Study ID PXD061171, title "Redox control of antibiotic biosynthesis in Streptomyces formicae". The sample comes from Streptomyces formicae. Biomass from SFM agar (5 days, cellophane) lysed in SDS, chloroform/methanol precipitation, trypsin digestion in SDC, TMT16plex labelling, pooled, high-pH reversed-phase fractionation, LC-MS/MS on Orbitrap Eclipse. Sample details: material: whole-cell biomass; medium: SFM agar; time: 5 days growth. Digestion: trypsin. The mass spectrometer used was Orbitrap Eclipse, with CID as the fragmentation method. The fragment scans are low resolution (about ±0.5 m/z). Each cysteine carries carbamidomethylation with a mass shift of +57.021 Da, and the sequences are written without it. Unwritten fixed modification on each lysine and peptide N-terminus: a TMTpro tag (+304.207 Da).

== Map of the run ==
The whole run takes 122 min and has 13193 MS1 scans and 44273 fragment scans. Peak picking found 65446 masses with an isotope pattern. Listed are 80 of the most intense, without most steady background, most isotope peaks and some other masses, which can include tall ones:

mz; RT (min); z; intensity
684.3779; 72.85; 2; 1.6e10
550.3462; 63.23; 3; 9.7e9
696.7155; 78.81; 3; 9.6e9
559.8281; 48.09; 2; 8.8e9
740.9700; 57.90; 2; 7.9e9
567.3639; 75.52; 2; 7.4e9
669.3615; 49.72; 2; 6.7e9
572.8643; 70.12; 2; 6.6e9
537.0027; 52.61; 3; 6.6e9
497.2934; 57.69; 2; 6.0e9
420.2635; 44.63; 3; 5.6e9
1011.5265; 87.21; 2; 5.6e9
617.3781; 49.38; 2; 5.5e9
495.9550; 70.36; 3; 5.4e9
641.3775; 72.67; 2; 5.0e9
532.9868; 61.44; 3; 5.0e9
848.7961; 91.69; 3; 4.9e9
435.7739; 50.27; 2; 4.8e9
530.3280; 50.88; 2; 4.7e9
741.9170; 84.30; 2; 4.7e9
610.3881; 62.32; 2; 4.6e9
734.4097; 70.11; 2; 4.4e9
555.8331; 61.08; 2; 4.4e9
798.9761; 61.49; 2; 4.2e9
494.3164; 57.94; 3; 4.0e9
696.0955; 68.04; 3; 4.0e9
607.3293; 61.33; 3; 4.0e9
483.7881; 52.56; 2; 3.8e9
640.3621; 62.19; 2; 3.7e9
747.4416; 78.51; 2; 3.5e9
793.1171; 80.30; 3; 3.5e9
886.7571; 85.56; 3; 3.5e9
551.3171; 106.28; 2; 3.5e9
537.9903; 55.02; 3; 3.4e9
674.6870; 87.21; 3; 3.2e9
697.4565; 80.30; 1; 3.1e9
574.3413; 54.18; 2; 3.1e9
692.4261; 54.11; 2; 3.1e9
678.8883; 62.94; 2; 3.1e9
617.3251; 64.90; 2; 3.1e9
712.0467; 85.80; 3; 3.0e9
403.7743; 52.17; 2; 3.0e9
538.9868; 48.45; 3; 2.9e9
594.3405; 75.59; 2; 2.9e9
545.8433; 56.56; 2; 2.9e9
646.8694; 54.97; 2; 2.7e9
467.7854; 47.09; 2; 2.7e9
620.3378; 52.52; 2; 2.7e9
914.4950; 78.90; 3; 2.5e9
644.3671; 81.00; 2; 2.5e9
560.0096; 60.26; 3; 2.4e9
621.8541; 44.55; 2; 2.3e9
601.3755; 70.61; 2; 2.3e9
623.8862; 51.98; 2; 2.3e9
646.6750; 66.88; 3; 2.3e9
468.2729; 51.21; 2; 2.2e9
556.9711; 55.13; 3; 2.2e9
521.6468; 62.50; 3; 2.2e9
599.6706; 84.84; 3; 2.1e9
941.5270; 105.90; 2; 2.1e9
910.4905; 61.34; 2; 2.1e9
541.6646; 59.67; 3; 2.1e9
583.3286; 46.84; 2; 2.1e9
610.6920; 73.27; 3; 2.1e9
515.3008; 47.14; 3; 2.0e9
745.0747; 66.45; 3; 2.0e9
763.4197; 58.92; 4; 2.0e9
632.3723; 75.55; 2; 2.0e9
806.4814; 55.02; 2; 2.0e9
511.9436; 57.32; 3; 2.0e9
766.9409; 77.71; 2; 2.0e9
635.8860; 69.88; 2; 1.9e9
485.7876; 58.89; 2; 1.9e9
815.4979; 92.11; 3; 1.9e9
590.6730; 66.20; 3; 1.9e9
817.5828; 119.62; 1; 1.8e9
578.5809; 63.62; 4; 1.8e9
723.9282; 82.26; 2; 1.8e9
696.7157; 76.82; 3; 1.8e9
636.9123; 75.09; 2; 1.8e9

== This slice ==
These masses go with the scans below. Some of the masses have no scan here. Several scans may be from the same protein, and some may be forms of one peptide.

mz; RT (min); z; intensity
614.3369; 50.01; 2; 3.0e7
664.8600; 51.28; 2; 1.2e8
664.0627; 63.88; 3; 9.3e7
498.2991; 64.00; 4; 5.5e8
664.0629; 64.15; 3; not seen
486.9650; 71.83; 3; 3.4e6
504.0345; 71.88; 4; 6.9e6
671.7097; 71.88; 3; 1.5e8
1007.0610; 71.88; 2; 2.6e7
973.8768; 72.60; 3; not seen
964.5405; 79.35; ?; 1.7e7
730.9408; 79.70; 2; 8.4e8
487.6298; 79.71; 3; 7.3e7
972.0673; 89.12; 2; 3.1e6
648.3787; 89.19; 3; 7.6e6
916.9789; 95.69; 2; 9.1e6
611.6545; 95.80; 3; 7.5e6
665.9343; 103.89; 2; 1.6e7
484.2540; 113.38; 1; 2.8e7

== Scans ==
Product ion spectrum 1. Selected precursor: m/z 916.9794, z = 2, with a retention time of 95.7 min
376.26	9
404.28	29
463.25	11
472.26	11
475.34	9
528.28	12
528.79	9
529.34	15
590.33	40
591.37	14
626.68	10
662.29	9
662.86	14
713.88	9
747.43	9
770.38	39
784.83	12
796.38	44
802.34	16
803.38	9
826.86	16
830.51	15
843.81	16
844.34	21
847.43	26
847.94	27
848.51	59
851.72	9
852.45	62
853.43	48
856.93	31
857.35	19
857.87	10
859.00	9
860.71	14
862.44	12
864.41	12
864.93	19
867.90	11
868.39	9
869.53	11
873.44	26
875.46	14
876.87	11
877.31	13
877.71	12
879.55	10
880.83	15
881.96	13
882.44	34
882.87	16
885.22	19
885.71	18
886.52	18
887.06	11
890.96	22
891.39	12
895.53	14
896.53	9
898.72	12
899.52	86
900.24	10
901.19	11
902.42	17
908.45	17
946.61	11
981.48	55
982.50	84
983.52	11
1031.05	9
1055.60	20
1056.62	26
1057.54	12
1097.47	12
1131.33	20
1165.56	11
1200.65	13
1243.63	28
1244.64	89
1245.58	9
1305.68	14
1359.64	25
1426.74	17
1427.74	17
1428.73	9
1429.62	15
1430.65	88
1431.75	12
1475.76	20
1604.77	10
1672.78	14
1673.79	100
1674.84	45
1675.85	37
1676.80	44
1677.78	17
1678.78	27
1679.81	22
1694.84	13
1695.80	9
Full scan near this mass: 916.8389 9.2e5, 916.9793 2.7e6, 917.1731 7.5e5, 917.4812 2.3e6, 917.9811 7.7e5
Candidate peptides: {"VADFDASFFGISPR": 0.90}
From: Malonyl CoA-acyl carrier protein transacylase (KY5_7335, A0A291QLL4)
Assignments: 376.26 a1, 404.28 b1, 472.26 y4, 475.34 b2, 529.34 y5, 590.33 b3, 591.37 b3 isotope, 852.45 b5, 895.53 a6, 981.48 y9, 1243.63 y11, 1429.62 y13

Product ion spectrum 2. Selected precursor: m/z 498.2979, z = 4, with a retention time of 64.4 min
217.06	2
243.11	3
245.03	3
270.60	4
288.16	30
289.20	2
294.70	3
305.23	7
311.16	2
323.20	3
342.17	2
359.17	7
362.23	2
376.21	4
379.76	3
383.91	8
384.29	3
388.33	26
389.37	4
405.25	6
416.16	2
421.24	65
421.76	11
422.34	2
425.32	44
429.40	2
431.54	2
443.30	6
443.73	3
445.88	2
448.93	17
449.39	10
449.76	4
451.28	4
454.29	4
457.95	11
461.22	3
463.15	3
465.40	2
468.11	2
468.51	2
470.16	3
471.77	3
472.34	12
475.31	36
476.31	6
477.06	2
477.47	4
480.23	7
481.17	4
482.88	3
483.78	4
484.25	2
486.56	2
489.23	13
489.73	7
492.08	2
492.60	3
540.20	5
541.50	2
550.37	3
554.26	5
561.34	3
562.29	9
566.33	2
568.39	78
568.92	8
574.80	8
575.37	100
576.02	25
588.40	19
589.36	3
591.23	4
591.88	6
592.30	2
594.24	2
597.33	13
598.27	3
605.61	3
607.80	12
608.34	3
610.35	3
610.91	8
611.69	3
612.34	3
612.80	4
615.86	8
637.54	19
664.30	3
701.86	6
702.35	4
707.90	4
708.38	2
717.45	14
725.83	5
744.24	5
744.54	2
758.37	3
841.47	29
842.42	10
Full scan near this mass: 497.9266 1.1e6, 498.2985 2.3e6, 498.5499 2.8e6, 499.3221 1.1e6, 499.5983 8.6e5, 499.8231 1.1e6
Candidate peptides: {"AVIEKPFGHDLR": 0.98}
From: Glucose-6-phosphate 1-dehydrogenase (zwf, A0A291Q587)
Assignments: 288.16 y2, 376.21 b1, 421.24 y7 2+, 425.32 y8 3+, 475.31 b2, 476.31 b2 isotope, 540.20 y4, 568.39 b10 3+, 575.37 b5 2+, 588.40 b3, 589.36 b3 isotope, 597.33 y5, 598.27 y5 isotope, 637.54 y8 2+, 717.45 b4, 841.47 y7, 842.42 y7 isotope

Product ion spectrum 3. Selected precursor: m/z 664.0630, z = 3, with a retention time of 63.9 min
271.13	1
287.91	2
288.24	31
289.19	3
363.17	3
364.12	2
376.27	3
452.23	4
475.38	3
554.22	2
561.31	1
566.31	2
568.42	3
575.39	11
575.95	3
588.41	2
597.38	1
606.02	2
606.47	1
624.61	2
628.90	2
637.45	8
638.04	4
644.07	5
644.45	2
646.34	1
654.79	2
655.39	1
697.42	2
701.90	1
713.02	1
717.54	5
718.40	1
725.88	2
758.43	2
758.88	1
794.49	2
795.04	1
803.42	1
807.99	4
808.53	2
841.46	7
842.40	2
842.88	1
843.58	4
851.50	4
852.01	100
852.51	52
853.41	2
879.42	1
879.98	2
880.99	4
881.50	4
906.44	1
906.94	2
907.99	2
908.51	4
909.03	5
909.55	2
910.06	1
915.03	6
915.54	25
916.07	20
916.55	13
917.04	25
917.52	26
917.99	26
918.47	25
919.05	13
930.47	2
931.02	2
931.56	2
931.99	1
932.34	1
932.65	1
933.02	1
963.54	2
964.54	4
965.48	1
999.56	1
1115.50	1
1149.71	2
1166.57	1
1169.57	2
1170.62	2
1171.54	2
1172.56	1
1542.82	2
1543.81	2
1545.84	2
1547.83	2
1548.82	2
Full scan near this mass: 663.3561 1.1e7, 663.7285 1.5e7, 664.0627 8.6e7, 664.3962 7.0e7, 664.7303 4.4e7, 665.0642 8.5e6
The same neutral mass as scan 2, in a different charge state. Shared peaks include scan 2's b1, b2, b4, b5 2+, y2, y7 and y8 2+.
Candidate peptides: {"AVIEKPFGHDLR": 0.99}
From: Glucose-6-phosphate 1-dehydrogenase (zwf, A0A291Q587)
Assignments: 288.24 y2, 376.27 b1, 475.38 b2, 575.39 b5 2+, 637.45 y8 2+, 697.42 b7 2+, 717.54 b4, 718.40 b4 isotope, 794.49 b9 2+, 807.99 y11 2+, 841.46 y7, 842.40 y7 isotope, 852.01 b10 2+, 908.51 b11 2+

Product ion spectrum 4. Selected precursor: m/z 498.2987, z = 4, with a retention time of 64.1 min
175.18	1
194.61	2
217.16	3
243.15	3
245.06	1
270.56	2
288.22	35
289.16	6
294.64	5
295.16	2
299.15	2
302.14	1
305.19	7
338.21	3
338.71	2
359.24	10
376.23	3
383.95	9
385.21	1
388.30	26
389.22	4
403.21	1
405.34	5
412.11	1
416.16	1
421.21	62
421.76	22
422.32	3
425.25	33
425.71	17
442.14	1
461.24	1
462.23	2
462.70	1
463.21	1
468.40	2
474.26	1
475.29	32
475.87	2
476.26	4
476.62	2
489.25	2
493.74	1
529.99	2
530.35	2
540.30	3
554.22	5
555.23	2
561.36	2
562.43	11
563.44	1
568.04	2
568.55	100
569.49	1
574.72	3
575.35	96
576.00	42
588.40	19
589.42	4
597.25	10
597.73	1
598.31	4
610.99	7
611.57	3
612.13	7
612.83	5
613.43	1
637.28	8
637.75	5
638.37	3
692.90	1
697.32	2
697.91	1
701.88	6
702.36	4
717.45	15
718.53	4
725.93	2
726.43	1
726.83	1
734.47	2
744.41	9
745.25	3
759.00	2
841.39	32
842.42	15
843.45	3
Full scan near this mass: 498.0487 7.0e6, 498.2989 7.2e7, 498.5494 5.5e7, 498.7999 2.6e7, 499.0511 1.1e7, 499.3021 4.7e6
The same neutral mass as scan 3, at another charge and at about the same time. Shared peaks include that scan's b1, b2, b4, b5 2+, y2 and y7.
Candidate peptides: {"AVIEKPFGHDLR": 0.99}
From: Glucose-6-phosphate 1-dehydrogenase (zwf, A0A291Q587)
Assignments: 288.22 y2, 299.15 y5 2+, 359.24 b4 2+, 376.23 b1, 421.21 y7 2+, 425.25 y8 3+, 475.29 b2, 540.30 y4, 568.55 b10 3+, 575.35 b5 2+, 588.40 b3, 589.42 b3 isotope, 597.25 y5, 701.88 y9 2+, 717.45 b4, 718.53 b4 isotope, 744.41 y6, 745.25 y6 isotope, 841.39 y7, 842.42 y7 isotope

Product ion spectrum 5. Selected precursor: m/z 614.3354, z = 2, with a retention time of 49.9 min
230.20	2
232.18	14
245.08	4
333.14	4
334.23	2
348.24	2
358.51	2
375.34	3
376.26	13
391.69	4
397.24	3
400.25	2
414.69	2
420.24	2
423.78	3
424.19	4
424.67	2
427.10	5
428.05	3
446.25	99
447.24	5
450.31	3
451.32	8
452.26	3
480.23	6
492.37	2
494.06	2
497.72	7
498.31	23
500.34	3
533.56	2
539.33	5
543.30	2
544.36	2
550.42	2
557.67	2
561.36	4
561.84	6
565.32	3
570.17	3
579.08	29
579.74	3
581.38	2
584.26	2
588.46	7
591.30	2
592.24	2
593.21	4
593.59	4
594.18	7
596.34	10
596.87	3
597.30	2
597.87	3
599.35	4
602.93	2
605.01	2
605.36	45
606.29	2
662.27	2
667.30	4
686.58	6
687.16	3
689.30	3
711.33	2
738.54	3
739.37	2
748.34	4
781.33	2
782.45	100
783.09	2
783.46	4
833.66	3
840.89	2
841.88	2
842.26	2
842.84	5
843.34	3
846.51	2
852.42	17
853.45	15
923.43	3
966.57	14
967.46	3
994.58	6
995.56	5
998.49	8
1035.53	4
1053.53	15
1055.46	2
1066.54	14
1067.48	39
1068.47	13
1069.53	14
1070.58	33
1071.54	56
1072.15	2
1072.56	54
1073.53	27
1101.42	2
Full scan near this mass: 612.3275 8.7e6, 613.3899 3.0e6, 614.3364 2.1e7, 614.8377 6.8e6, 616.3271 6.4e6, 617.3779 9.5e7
Candidate peptides: {"AYQDALSR": 0.99}
From: ABC transporter sugar-binding protein (KY5_2552, A0A291Q707)
Assignments: 348.24 a1, 375.34 y3, 376.26 b1, 446.25 y4, 447.24 y4 isotope, 539.33 b2, 543.30 y5-H2O, 561.36 y5, 605.36 parent-H2O 2+, 667.30 b3, 689.30 y6, 782.45 b4, 852.42 y7, 853.45 b5, 966.57 b6, 967.46 b6 isotope, 1035.53 b7-H2O, 1053.53 b7

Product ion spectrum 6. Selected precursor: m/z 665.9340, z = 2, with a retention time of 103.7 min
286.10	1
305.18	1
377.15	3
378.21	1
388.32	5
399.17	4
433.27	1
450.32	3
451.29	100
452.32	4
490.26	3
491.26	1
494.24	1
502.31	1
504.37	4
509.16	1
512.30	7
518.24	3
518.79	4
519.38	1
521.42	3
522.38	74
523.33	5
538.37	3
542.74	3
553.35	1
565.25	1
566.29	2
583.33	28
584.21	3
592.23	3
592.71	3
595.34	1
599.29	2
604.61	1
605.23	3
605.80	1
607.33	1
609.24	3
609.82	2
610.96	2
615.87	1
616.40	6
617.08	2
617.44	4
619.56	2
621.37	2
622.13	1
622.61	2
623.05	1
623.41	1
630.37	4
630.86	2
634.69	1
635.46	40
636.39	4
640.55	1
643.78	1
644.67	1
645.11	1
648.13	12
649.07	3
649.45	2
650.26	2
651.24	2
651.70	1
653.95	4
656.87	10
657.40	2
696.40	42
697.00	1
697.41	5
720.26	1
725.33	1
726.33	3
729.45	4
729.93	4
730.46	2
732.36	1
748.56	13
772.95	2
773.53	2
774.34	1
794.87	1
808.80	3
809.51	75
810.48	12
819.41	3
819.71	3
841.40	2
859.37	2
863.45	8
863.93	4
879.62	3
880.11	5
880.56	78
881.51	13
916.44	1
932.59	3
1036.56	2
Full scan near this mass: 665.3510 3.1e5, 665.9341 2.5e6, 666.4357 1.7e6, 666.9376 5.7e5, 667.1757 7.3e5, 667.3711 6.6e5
Candidate peptides: not identified

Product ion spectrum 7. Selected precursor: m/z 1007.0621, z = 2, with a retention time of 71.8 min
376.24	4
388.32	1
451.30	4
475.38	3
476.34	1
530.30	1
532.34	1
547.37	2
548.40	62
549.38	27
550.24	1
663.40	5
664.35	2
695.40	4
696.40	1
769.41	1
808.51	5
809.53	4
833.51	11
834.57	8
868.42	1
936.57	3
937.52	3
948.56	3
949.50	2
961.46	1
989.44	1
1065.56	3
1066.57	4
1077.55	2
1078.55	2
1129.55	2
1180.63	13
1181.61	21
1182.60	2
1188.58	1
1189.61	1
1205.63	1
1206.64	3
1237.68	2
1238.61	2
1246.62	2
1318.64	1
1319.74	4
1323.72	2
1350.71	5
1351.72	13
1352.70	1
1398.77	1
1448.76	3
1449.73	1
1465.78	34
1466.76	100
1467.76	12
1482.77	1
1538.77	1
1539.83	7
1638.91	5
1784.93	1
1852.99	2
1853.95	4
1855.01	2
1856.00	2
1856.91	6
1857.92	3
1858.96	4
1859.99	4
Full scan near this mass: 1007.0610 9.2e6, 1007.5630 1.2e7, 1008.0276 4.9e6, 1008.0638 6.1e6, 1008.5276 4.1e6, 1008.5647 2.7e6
Candidate peptides: {"AVGYLQEDGIDPK": 0.99}
From: Glucose-6-phosphate 1-dehydrogenase (zwf, A0A291Q587)
Assignments: 376.24 b1, 451.30 y1, 475.38 b2, 476.34 b2 isotope, 532.34 b3, 548.40 y2, 549.38 y2 isotope, 663.40 y3, 664.35 y3 isotope, 695.40 b4, 696.40 b4 isotope, 808.51 b5, 833.51 y5, 936.57 b6, 948.56 y6, 949.50 y6 isotope, 1065.56 b7, 1180.63 b8, 1237.68 b9, 1350.71 b10, 1448.76 b11-NH3, 1449.73 b11-NH3 isotope, 1465.78 b11

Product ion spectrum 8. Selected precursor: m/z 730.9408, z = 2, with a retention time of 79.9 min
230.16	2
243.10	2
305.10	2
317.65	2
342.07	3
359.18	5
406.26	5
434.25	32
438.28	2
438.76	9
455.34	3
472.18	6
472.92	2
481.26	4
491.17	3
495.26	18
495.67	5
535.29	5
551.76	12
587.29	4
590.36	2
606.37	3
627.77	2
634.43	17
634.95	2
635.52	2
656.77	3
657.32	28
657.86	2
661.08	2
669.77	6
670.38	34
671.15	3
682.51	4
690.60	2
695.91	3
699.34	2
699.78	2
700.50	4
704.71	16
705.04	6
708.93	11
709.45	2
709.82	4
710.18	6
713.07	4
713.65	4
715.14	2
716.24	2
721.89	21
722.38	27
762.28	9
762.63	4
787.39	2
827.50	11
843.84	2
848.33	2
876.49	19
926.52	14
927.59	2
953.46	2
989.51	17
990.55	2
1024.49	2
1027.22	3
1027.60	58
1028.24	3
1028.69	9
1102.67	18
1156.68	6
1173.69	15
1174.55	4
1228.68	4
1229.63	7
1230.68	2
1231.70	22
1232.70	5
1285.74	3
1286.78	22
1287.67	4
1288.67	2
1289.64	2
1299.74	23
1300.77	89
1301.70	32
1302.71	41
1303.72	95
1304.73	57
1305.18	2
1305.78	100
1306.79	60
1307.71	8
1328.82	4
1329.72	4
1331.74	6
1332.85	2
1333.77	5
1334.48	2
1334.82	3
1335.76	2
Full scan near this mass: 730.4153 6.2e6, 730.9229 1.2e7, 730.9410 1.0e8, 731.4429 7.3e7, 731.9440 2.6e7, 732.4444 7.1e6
Candidate peptides: {"ETVQNILALR": 0.99}
From: Glucose-6-phosphate 1-dehydrogenase (zwf, A0A291Q587)
Assignments: 359.18 y3, 406.26 a1, 434.25 b1, 455.34 y4-NH3, 535.29 b2, 606.37 a3, 634.43 b3, 682.51 y6-NH3, 721.89 parent-H2O 2+, 762.28 b4, 827.50 y7, 876.49 b5, 926.52 y8, 927.59 y8 isotope, 989.51 b6, 990.55 b6 isotope, 1027.60 y9, 1102.67 b7, 1156.68 b8-NH3, 1173.69 b8, 1174.55 b8 isotope, 1286.78 b9, 1287.67 b9 isotope

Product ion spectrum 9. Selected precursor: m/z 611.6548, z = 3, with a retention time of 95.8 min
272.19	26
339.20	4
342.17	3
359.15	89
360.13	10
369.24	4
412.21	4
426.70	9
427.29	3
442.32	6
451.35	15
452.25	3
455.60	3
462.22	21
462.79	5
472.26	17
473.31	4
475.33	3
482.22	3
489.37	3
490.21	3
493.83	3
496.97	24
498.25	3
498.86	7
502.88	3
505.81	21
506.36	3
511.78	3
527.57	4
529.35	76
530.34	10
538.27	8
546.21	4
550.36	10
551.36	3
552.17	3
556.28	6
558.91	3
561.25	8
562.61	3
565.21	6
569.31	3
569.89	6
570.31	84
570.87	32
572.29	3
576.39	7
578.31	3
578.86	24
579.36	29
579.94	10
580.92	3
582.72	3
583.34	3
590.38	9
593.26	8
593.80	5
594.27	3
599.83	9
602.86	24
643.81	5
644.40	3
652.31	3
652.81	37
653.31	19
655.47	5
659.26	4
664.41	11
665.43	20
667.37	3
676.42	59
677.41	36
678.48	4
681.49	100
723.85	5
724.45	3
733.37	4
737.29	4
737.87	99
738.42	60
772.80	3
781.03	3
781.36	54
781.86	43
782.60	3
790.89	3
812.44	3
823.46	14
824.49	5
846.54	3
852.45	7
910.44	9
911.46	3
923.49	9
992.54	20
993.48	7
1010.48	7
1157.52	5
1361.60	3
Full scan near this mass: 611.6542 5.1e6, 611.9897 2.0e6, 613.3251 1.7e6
The same neutral mass as scan 1, at another charge and at about the same time. The peaks in common include that scan's b2, b3, b5, y4 and y5.
Candidate peptides: {"VADFDASFFGISPR": 0.99}
From: Malonyl CoA-acyl carrier protein transacylase (KY5_7335, A0A291QLL4)
Assignments: 272.19 y2, 342.17 y3-NH3, 359.15 y3, 360.13 y3 isotope, 412.21 y7 2+, 426.70 b5 2+, 462.22 b6 2+, 472.26 y4, 473.31 y4 isotope, 475.33 b2, 496.97 b7-H2O 2+, 505.81 b7 2+, 529.35 y5, 530.34 y5 isotope, 570.31 b8-H2O 2+, 579.36 b8 2+, 590.38 b3, 652.81 b9 2+, 676.42 y6, 681.49 b10 2+, 737.87 b11 2+, 781.36 b12 2+, 823.46 y7, 852.45 b5, 910.44 y8, 911.46 y8 isotope, 923.49 b6, 992.54 b7-H2O, 993.48 b7-H2O isotope, 1010.48 b7, 1157.52 b8, 1361.60 b10

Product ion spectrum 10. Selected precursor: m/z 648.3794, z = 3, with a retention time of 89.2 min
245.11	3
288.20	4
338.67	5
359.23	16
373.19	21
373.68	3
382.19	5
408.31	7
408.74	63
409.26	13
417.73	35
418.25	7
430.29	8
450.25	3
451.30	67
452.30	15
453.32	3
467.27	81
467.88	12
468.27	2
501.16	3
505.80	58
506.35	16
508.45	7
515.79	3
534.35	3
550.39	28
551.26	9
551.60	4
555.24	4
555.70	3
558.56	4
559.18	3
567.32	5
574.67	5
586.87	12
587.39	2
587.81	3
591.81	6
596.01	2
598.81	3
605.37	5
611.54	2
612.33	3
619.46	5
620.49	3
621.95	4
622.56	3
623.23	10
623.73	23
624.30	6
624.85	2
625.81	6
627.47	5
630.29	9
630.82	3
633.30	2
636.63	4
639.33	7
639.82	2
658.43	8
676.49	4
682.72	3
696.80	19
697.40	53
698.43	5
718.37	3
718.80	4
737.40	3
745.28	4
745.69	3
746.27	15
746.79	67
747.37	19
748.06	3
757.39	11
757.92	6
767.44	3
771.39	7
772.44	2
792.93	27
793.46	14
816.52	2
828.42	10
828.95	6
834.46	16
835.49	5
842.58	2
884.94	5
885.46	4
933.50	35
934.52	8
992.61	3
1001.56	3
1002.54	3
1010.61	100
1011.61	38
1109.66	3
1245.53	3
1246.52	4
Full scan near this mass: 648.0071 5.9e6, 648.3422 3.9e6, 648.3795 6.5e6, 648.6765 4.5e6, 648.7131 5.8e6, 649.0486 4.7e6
Candidate peptides: {"ATGAASAVPAALDLAALR": 0.99}
From: Malonyl CoA-acyl carrier protein transacylase (KY5_7335, A0A291QLL4)
Assignments: 288.20 y2, 359.23 y3, 417.73 b7 2+, 430.29 y4, 467.27 b8 2+, 505.80 y10 2+, 534.35 b3, 586.87 b11 2+, 605.37 b4, 658.43 y6, 676.49 b5, 757.39 b14 2+, 771.39 y7, 772.44 y7 isotope, 792.93 b15 2+, 828.42 b16 2+, 834.46 b7, 835.49 b7 isotope, 842.58 y8, 933.50 b8, 934.52 b8 isotope, 1010.61 y10, 1011.61 y10 isotope, 1109.66 y11

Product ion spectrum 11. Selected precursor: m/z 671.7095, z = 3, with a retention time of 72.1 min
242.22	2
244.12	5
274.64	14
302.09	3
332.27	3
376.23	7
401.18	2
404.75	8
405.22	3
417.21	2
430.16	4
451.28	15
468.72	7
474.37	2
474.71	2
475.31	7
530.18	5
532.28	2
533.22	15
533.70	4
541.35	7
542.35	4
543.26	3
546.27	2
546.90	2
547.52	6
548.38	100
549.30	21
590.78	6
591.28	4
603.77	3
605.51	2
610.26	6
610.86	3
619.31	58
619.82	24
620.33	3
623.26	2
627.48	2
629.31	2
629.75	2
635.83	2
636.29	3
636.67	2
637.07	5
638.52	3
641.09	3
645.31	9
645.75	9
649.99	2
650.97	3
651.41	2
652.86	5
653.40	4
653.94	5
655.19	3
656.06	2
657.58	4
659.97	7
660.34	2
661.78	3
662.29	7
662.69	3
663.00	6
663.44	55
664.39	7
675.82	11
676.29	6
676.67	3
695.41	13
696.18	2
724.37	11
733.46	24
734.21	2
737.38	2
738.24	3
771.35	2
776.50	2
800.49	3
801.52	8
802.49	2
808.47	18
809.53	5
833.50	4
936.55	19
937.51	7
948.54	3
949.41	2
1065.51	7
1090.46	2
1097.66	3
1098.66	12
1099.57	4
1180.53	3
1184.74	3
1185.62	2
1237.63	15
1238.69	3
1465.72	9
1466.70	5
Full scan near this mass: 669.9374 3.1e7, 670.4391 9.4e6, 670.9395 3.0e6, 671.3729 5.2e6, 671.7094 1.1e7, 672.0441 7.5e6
The same neutral mass as scan 7, in a different charge state and at about the same time. Shared peaks include that scan's b8, b9, b11, y1, y2, y3, y5 and y6.
Candidate peptides: {"AVGYLQEDGIDPK": 0.99}
From: Glucose-6-phosphate 1-dehydrogenase (zwf, A0A291Q587)
Assignments: 274.64 y2 2+, 376.23 b1, 451.28 y1, 468.72 b6 2+, 474.71 y6 2+, 475.31 b2, 532.28 b3, 533.22 b7 2+, 548.38 y2, 549.30 y2 isotope, 590.78 b8 2+, 619.31 b9 2+, 645.31 y3-H2O, 659.97 y9 2+, 663.44 y3, 664.39 y3 isotope, 675.82 b10 2+, 695.41 b4, 724.37 b11-H2O 2+, 733.46 b11 2+, 776.50 y4, 808.47 b5, 809.53 b5 isotope, 833.50 y5, 936.55 b6, 937.51 b6 isotope, 948.54 y6, 949.41 y6 isotope, 1065.51 b7, 1180.53 b8, 1237.63 b9, 1238.69 b9 isotope, 1465.72 b11, 1466.70 b11 isotope

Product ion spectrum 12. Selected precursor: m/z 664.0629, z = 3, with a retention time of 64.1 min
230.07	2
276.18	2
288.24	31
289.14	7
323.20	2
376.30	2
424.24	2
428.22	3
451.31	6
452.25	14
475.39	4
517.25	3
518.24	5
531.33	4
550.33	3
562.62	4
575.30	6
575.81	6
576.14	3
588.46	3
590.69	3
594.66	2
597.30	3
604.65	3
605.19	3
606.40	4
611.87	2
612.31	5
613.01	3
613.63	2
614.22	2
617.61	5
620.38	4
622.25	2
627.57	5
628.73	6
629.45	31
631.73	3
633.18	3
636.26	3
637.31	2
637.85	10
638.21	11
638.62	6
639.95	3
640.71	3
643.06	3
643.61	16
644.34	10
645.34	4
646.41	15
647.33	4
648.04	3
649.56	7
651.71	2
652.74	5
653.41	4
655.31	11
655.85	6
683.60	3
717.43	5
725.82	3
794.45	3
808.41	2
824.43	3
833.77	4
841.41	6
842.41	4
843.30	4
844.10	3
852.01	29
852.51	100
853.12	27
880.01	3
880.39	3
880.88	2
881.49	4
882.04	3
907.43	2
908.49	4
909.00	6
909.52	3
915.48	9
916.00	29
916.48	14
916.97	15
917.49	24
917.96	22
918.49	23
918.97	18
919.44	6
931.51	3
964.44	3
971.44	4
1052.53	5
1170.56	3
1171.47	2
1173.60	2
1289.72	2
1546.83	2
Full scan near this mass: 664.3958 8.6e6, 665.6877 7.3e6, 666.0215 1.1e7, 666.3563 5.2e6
The same precursor as scan 3 and at about the same time. Recurring here: that scan's b2, b4, b9 2+, b10 2+, b11 2+, y2, y7 and y8 2+.
Candidate peptides: {"AVIEKPFGHDLR": 0.90}
From: Glucose-6-phosphate 1-dehydrogenase (zwf, A0A291Q587)
Assignments: 288.24 y2, 376.30 b1, 475.39 b2, 588.46 b3, 597.30 y5, 637.85 y8 2+, 717.43 b4, 794.45 b9 2+, 841.41 y7, 842.41 y7 isotope, 852.01 b10 2+, 908.49 b11 2+

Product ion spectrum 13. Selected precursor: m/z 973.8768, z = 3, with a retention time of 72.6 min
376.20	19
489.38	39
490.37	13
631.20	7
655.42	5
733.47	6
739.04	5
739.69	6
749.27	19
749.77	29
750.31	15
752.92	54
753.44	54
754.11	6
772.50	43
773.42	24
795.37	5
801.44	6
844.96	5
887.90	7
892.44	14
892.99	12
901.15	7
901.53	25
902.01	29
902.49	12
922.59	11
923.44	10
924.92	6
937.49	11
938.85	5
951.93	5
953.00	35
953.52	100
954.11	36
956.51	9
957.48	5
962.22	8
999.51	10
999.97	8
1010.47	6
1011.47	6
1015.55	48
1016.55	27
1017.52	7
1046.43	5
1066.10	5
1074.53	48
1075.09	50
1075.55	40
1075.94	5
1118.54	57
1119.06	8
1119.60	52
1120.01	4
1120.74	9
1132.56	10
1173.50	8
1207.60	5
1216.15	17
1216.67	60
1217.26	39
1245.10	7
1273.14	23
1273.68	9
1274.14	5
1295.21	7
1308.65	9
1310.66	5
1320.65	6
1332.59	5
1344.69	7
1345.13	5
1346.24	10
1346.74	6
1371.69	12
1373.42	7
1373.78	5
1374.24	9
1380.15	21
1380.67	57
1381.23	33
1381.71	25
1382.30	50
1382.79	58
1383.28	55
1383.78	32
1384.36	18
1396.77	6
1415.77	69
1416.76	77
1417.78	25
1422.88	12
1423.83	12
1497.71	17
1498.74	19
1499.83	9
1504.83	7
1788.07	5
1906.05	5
Candidate peptides: {"ALPADGADGKPSLPVGAYGAAVSAR": 0.99}
From: ABC transporter sugar-binding protein (KY5_2552, A0A291Q707)
Assignments: 376.20 b1, 489.38 b2, 490.37 b2 isotope, 752.92 b10 2+, 772.50 b5, 773.42 b5 isotope, 844.96 b12 2+, 892.99 b13-NH3 2+ or b13-H2O 2+, 902.01 b13 2+, 922.59 y10, 953.52 y17 2+, 999.51 b15 2+, 1010.47 y18 2+, 1015.55 b8, 1016.55 b8 isotope, 1075.09 y20 2+, 1118.54 y12, 1132.56 y21 2+, 1216.15 y23 2+, 1273.14 y24 2+, 1373.42 b24 2+, 1415.77 y15, 1504.83 b10

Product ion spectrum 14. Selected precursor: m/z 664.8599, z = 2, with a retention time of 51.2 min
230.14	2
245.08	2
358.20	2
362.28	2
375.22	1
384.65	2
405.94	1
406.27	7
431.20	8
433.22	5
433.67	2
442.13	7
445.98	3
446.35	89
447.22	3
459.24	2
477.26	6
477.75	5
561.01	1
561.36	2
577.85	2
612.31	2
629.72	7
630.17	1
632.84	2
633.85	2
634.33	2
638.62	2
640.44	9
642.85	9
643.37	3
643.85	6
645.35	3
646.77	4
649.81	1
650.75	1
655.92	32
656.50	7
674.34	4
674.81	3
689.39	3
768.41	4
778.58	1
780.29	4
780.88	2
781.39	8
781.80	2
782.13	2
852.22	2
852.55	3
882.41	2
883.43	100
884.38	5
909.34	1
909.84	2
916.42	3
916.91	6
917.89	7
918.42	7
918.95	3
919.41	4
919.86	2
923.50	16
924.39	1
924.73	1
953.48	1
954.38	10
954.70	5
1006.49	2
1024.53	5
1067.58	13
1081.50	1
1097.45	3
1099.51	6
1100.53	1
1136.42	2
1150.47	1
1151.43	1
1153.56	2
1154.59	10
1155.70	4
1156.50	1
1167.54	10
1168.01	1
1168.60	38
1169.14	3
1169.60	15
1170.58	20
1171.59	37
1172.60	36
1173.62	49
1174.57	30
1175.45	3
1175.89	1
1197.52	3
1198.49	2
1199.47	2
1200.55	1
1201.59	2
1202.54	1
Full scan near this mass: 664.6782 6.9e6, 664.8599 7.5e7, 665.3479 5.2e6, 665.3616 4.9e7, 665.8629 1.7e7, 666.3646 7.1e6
Relative to scan 5, this peptide measures about 101.05 Da heavier. Recurring here: that scan's y4, y5, y6 and y7. Moved by the same mass: scan 5's b1 to 477.26 (b2 here), b2 to 640.44 (b3 here), b3 to 768.41 (b4 here), b4 to 883.43 (b5 here), b5 to 954.38 (b6 here).
Candidate peptides: {"TAYQDALSR": 0.99}
From: ABC transporter sugar-binding protein (KY5_2552, A0A291Q707)
Assignments: 245.08 y2-NH3, 406.27 b1, 446.35 y4, 447.22 y4 isotope, 477.26 b2, 561.36 y5, 612.31 a3, 640.44 b3, 655.92 parent-H2O 2+, 689.39 y6, 768.41 b4, 852.55 y7, 883.43 b5, 884.38 b5 isotope, 923.50 y8, 924.39 y8 isotope, 954.38 b6, 1067.58 b7, 1154.59 b8, 1155.70 b8 isotope

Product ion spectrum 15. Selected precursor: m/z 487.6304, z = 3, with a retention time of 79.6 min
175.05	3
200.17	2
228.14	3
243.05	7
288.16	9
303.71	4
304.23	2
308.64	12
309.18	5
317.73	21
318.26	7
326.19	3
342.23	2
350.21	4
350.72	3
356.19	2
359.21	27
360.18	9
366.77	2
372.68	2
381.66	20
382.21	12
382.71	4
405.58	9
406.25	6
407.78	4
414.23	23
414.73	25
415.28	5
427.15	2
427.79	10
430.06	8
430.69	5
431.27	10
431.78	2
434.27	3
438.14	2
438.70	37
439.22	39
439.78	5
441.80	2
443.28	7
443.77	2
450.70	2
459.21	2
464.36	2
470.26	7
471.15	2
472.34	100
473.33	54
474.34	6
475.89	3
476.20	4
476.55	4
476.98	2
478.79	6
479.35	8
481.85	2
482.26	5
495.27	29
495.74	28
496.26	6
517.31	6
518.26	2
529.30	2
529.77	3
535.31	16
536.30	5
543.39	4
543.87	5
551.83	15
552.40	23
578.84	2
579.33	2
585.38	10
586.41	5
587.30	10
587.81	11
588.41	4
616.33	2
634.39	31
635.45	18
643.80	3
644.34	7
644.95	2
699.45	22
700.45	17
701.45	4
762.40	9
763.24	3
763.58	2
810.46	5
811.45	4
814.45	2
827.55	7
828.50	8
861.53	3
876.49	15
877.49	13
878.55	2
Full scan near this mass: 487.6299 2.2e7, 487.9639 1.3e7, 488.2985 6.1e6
The same neutral mass as scan 8, at another charge and at about the same time. Shared peaks include scan 8's b1, b2, b3, b4, b5, y3 and y7.
Candidate peptides: {"ETVQNILALR": 0.99}
From: Glucose-6-phosphate 1-dehydrogenase (zwf, A0A291Q587)
Assignments: 175.05 y1, 288.16 y2, 350.21 y6 2+, 359.21 y3, 360.18 y3 isotope, 406.25 a1, 414.73 y7 2+, 434.27 b1, 439.22 b5 2+, 472.34 y4, 495.27 b6 2+, 517.31 b2-H2O, 518.26 b2-H2O isotope, 535.31 b2, 536.30 b2 isotope, 551.83 b7 2+, 585.38 y5, 586.41 y5 isotope, 587.81 b8 2+, 616.33 b3-H2O, 634.39 b3, 699.45 y6, 762.40 b4, 763.24 b4 isotope, 827.55 y7, 876.49 b5

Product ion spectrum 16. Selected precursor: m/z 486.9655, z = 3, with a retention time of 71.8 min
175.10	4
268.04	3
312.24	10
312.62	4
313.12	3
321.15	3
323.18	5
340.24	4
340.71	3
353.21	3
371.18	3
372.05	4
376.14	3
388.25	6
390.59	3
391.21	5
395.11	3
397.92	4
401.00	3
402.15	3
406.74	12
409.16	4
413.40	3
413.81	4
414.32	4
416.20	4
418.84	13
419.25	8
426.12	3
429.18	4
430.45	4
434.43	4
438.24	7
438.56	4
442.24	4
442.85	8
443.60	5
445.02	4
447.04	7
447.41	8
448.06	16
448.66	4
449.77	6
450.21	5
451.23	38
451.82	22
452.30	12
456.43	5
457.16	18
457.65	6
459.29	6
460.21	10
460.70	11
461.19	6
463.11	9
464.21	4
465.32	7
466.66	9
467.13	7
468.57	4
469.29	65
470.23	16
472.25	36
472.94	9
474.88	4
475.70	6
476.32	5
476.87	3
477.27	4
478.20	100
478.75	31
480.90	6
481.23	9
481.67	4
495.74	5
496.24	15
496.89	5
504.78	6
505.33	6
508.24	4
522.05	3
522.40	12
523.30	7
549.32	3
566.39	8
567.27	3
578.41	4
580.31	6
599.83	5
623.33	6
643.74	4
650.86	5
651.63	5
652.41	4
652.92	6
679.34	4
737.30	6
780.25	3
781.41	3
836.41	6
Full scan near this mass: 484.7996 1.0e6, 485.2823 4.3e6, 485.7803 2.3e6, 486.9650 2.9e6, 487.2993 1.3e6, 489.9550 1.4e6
Candidate peptides: {"FADVVTAK": 0.65}
From: Malonyl CoA-acyl carrier protein transacylase (KY5_7335, A0A291QLL4), if the peptide is right
Assignments: 312.24 y3 2+, 418.84 b5 2+, 451.23 y1, 481.23 parent-H2O 3+, 522.40 y2, 623.33 y3, 836.41 b5

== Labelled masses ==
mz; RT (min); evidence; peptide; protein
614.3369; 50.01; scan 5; AYQDALSR; ABC transporter sugar-binding protein (A0A291Q707)
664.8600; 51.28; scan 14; TAYQDALSR; ABC transporter sugar-binding protein (A0A291Q707)
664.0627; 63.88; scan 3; AVIEKPFGHDLR; zwf
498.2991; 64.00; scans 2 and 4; AVIEKPFGHDLR; zwf
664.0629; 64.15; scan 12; AVIEKPFGHDLR; zwf
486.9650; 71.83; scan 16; FADVVTAK (uncertain); Malonyl CoA-acyl carrier protein transacylase (A0A291QLL4), if the peptide is right
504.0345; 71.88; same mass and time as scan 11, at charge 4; AVGYLQEDGIDPK; zwf
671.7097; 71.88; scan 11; AVGYLQEDGIDPK; zwf
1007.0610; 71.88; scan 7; AVGYLQEDGIDPK; zwf
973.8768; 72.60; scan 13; ALPADGADGKPSLPVGAYGAAVSAR; ABC transporter sugar-binding protein (A0A291Q707)
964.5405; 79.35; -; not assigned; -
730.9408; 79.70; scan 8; ETVQNILALR; zwf
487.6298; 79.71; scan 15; ETVQNILALR; zwf
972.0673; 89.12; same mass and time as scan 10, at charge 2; ATGAASAVPAALDLAALR; Malonyl CoA-acyl carrier protein transacylase (A0A291QLL4)
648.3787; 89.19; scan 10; ATGAASAVPAALDLAALR; Malonyl CoA-acyl carrier protein transacylase (A0A291QLL4)
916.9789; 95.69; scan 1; VADFDASFFGISPR; Malonyl CoA-acyl carrier protein transacylase (A0A291QLL4)
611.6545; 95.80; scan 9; VADFDASFFGISPR; Malonyl CoA-acyl carrier protein transacylase (A0A291QLL4)
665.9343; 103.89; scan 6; not assigned; -
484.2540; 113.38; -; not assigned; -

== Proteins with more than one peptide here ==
- Scans 1, 9 and 10: 2 peptides of Malonyl CoA-acyl carrier protein transacylase (KY5_7335, A0A291QLL4). These scans cover residues 4654-4667 and 6163-6180 of its 6379 residues. Scan 16 may belong here too.
- Scans 2, 3, 4, 7, 8, 11, 12 and 15: 3 peptides of Glucose-6-phosphate 1-dehydrogenase (zwf, A0A291Q587). These scans cover residues 127-138, 166-175 and 280-292 of its 469 residues.
- Scans 5, 13 and 14: 3 peptides of ABC transporter sugar-binding protein (KY5_2552, A0A291Q707). These scans cover residues 281-305 and 380-388 of its 418 residues.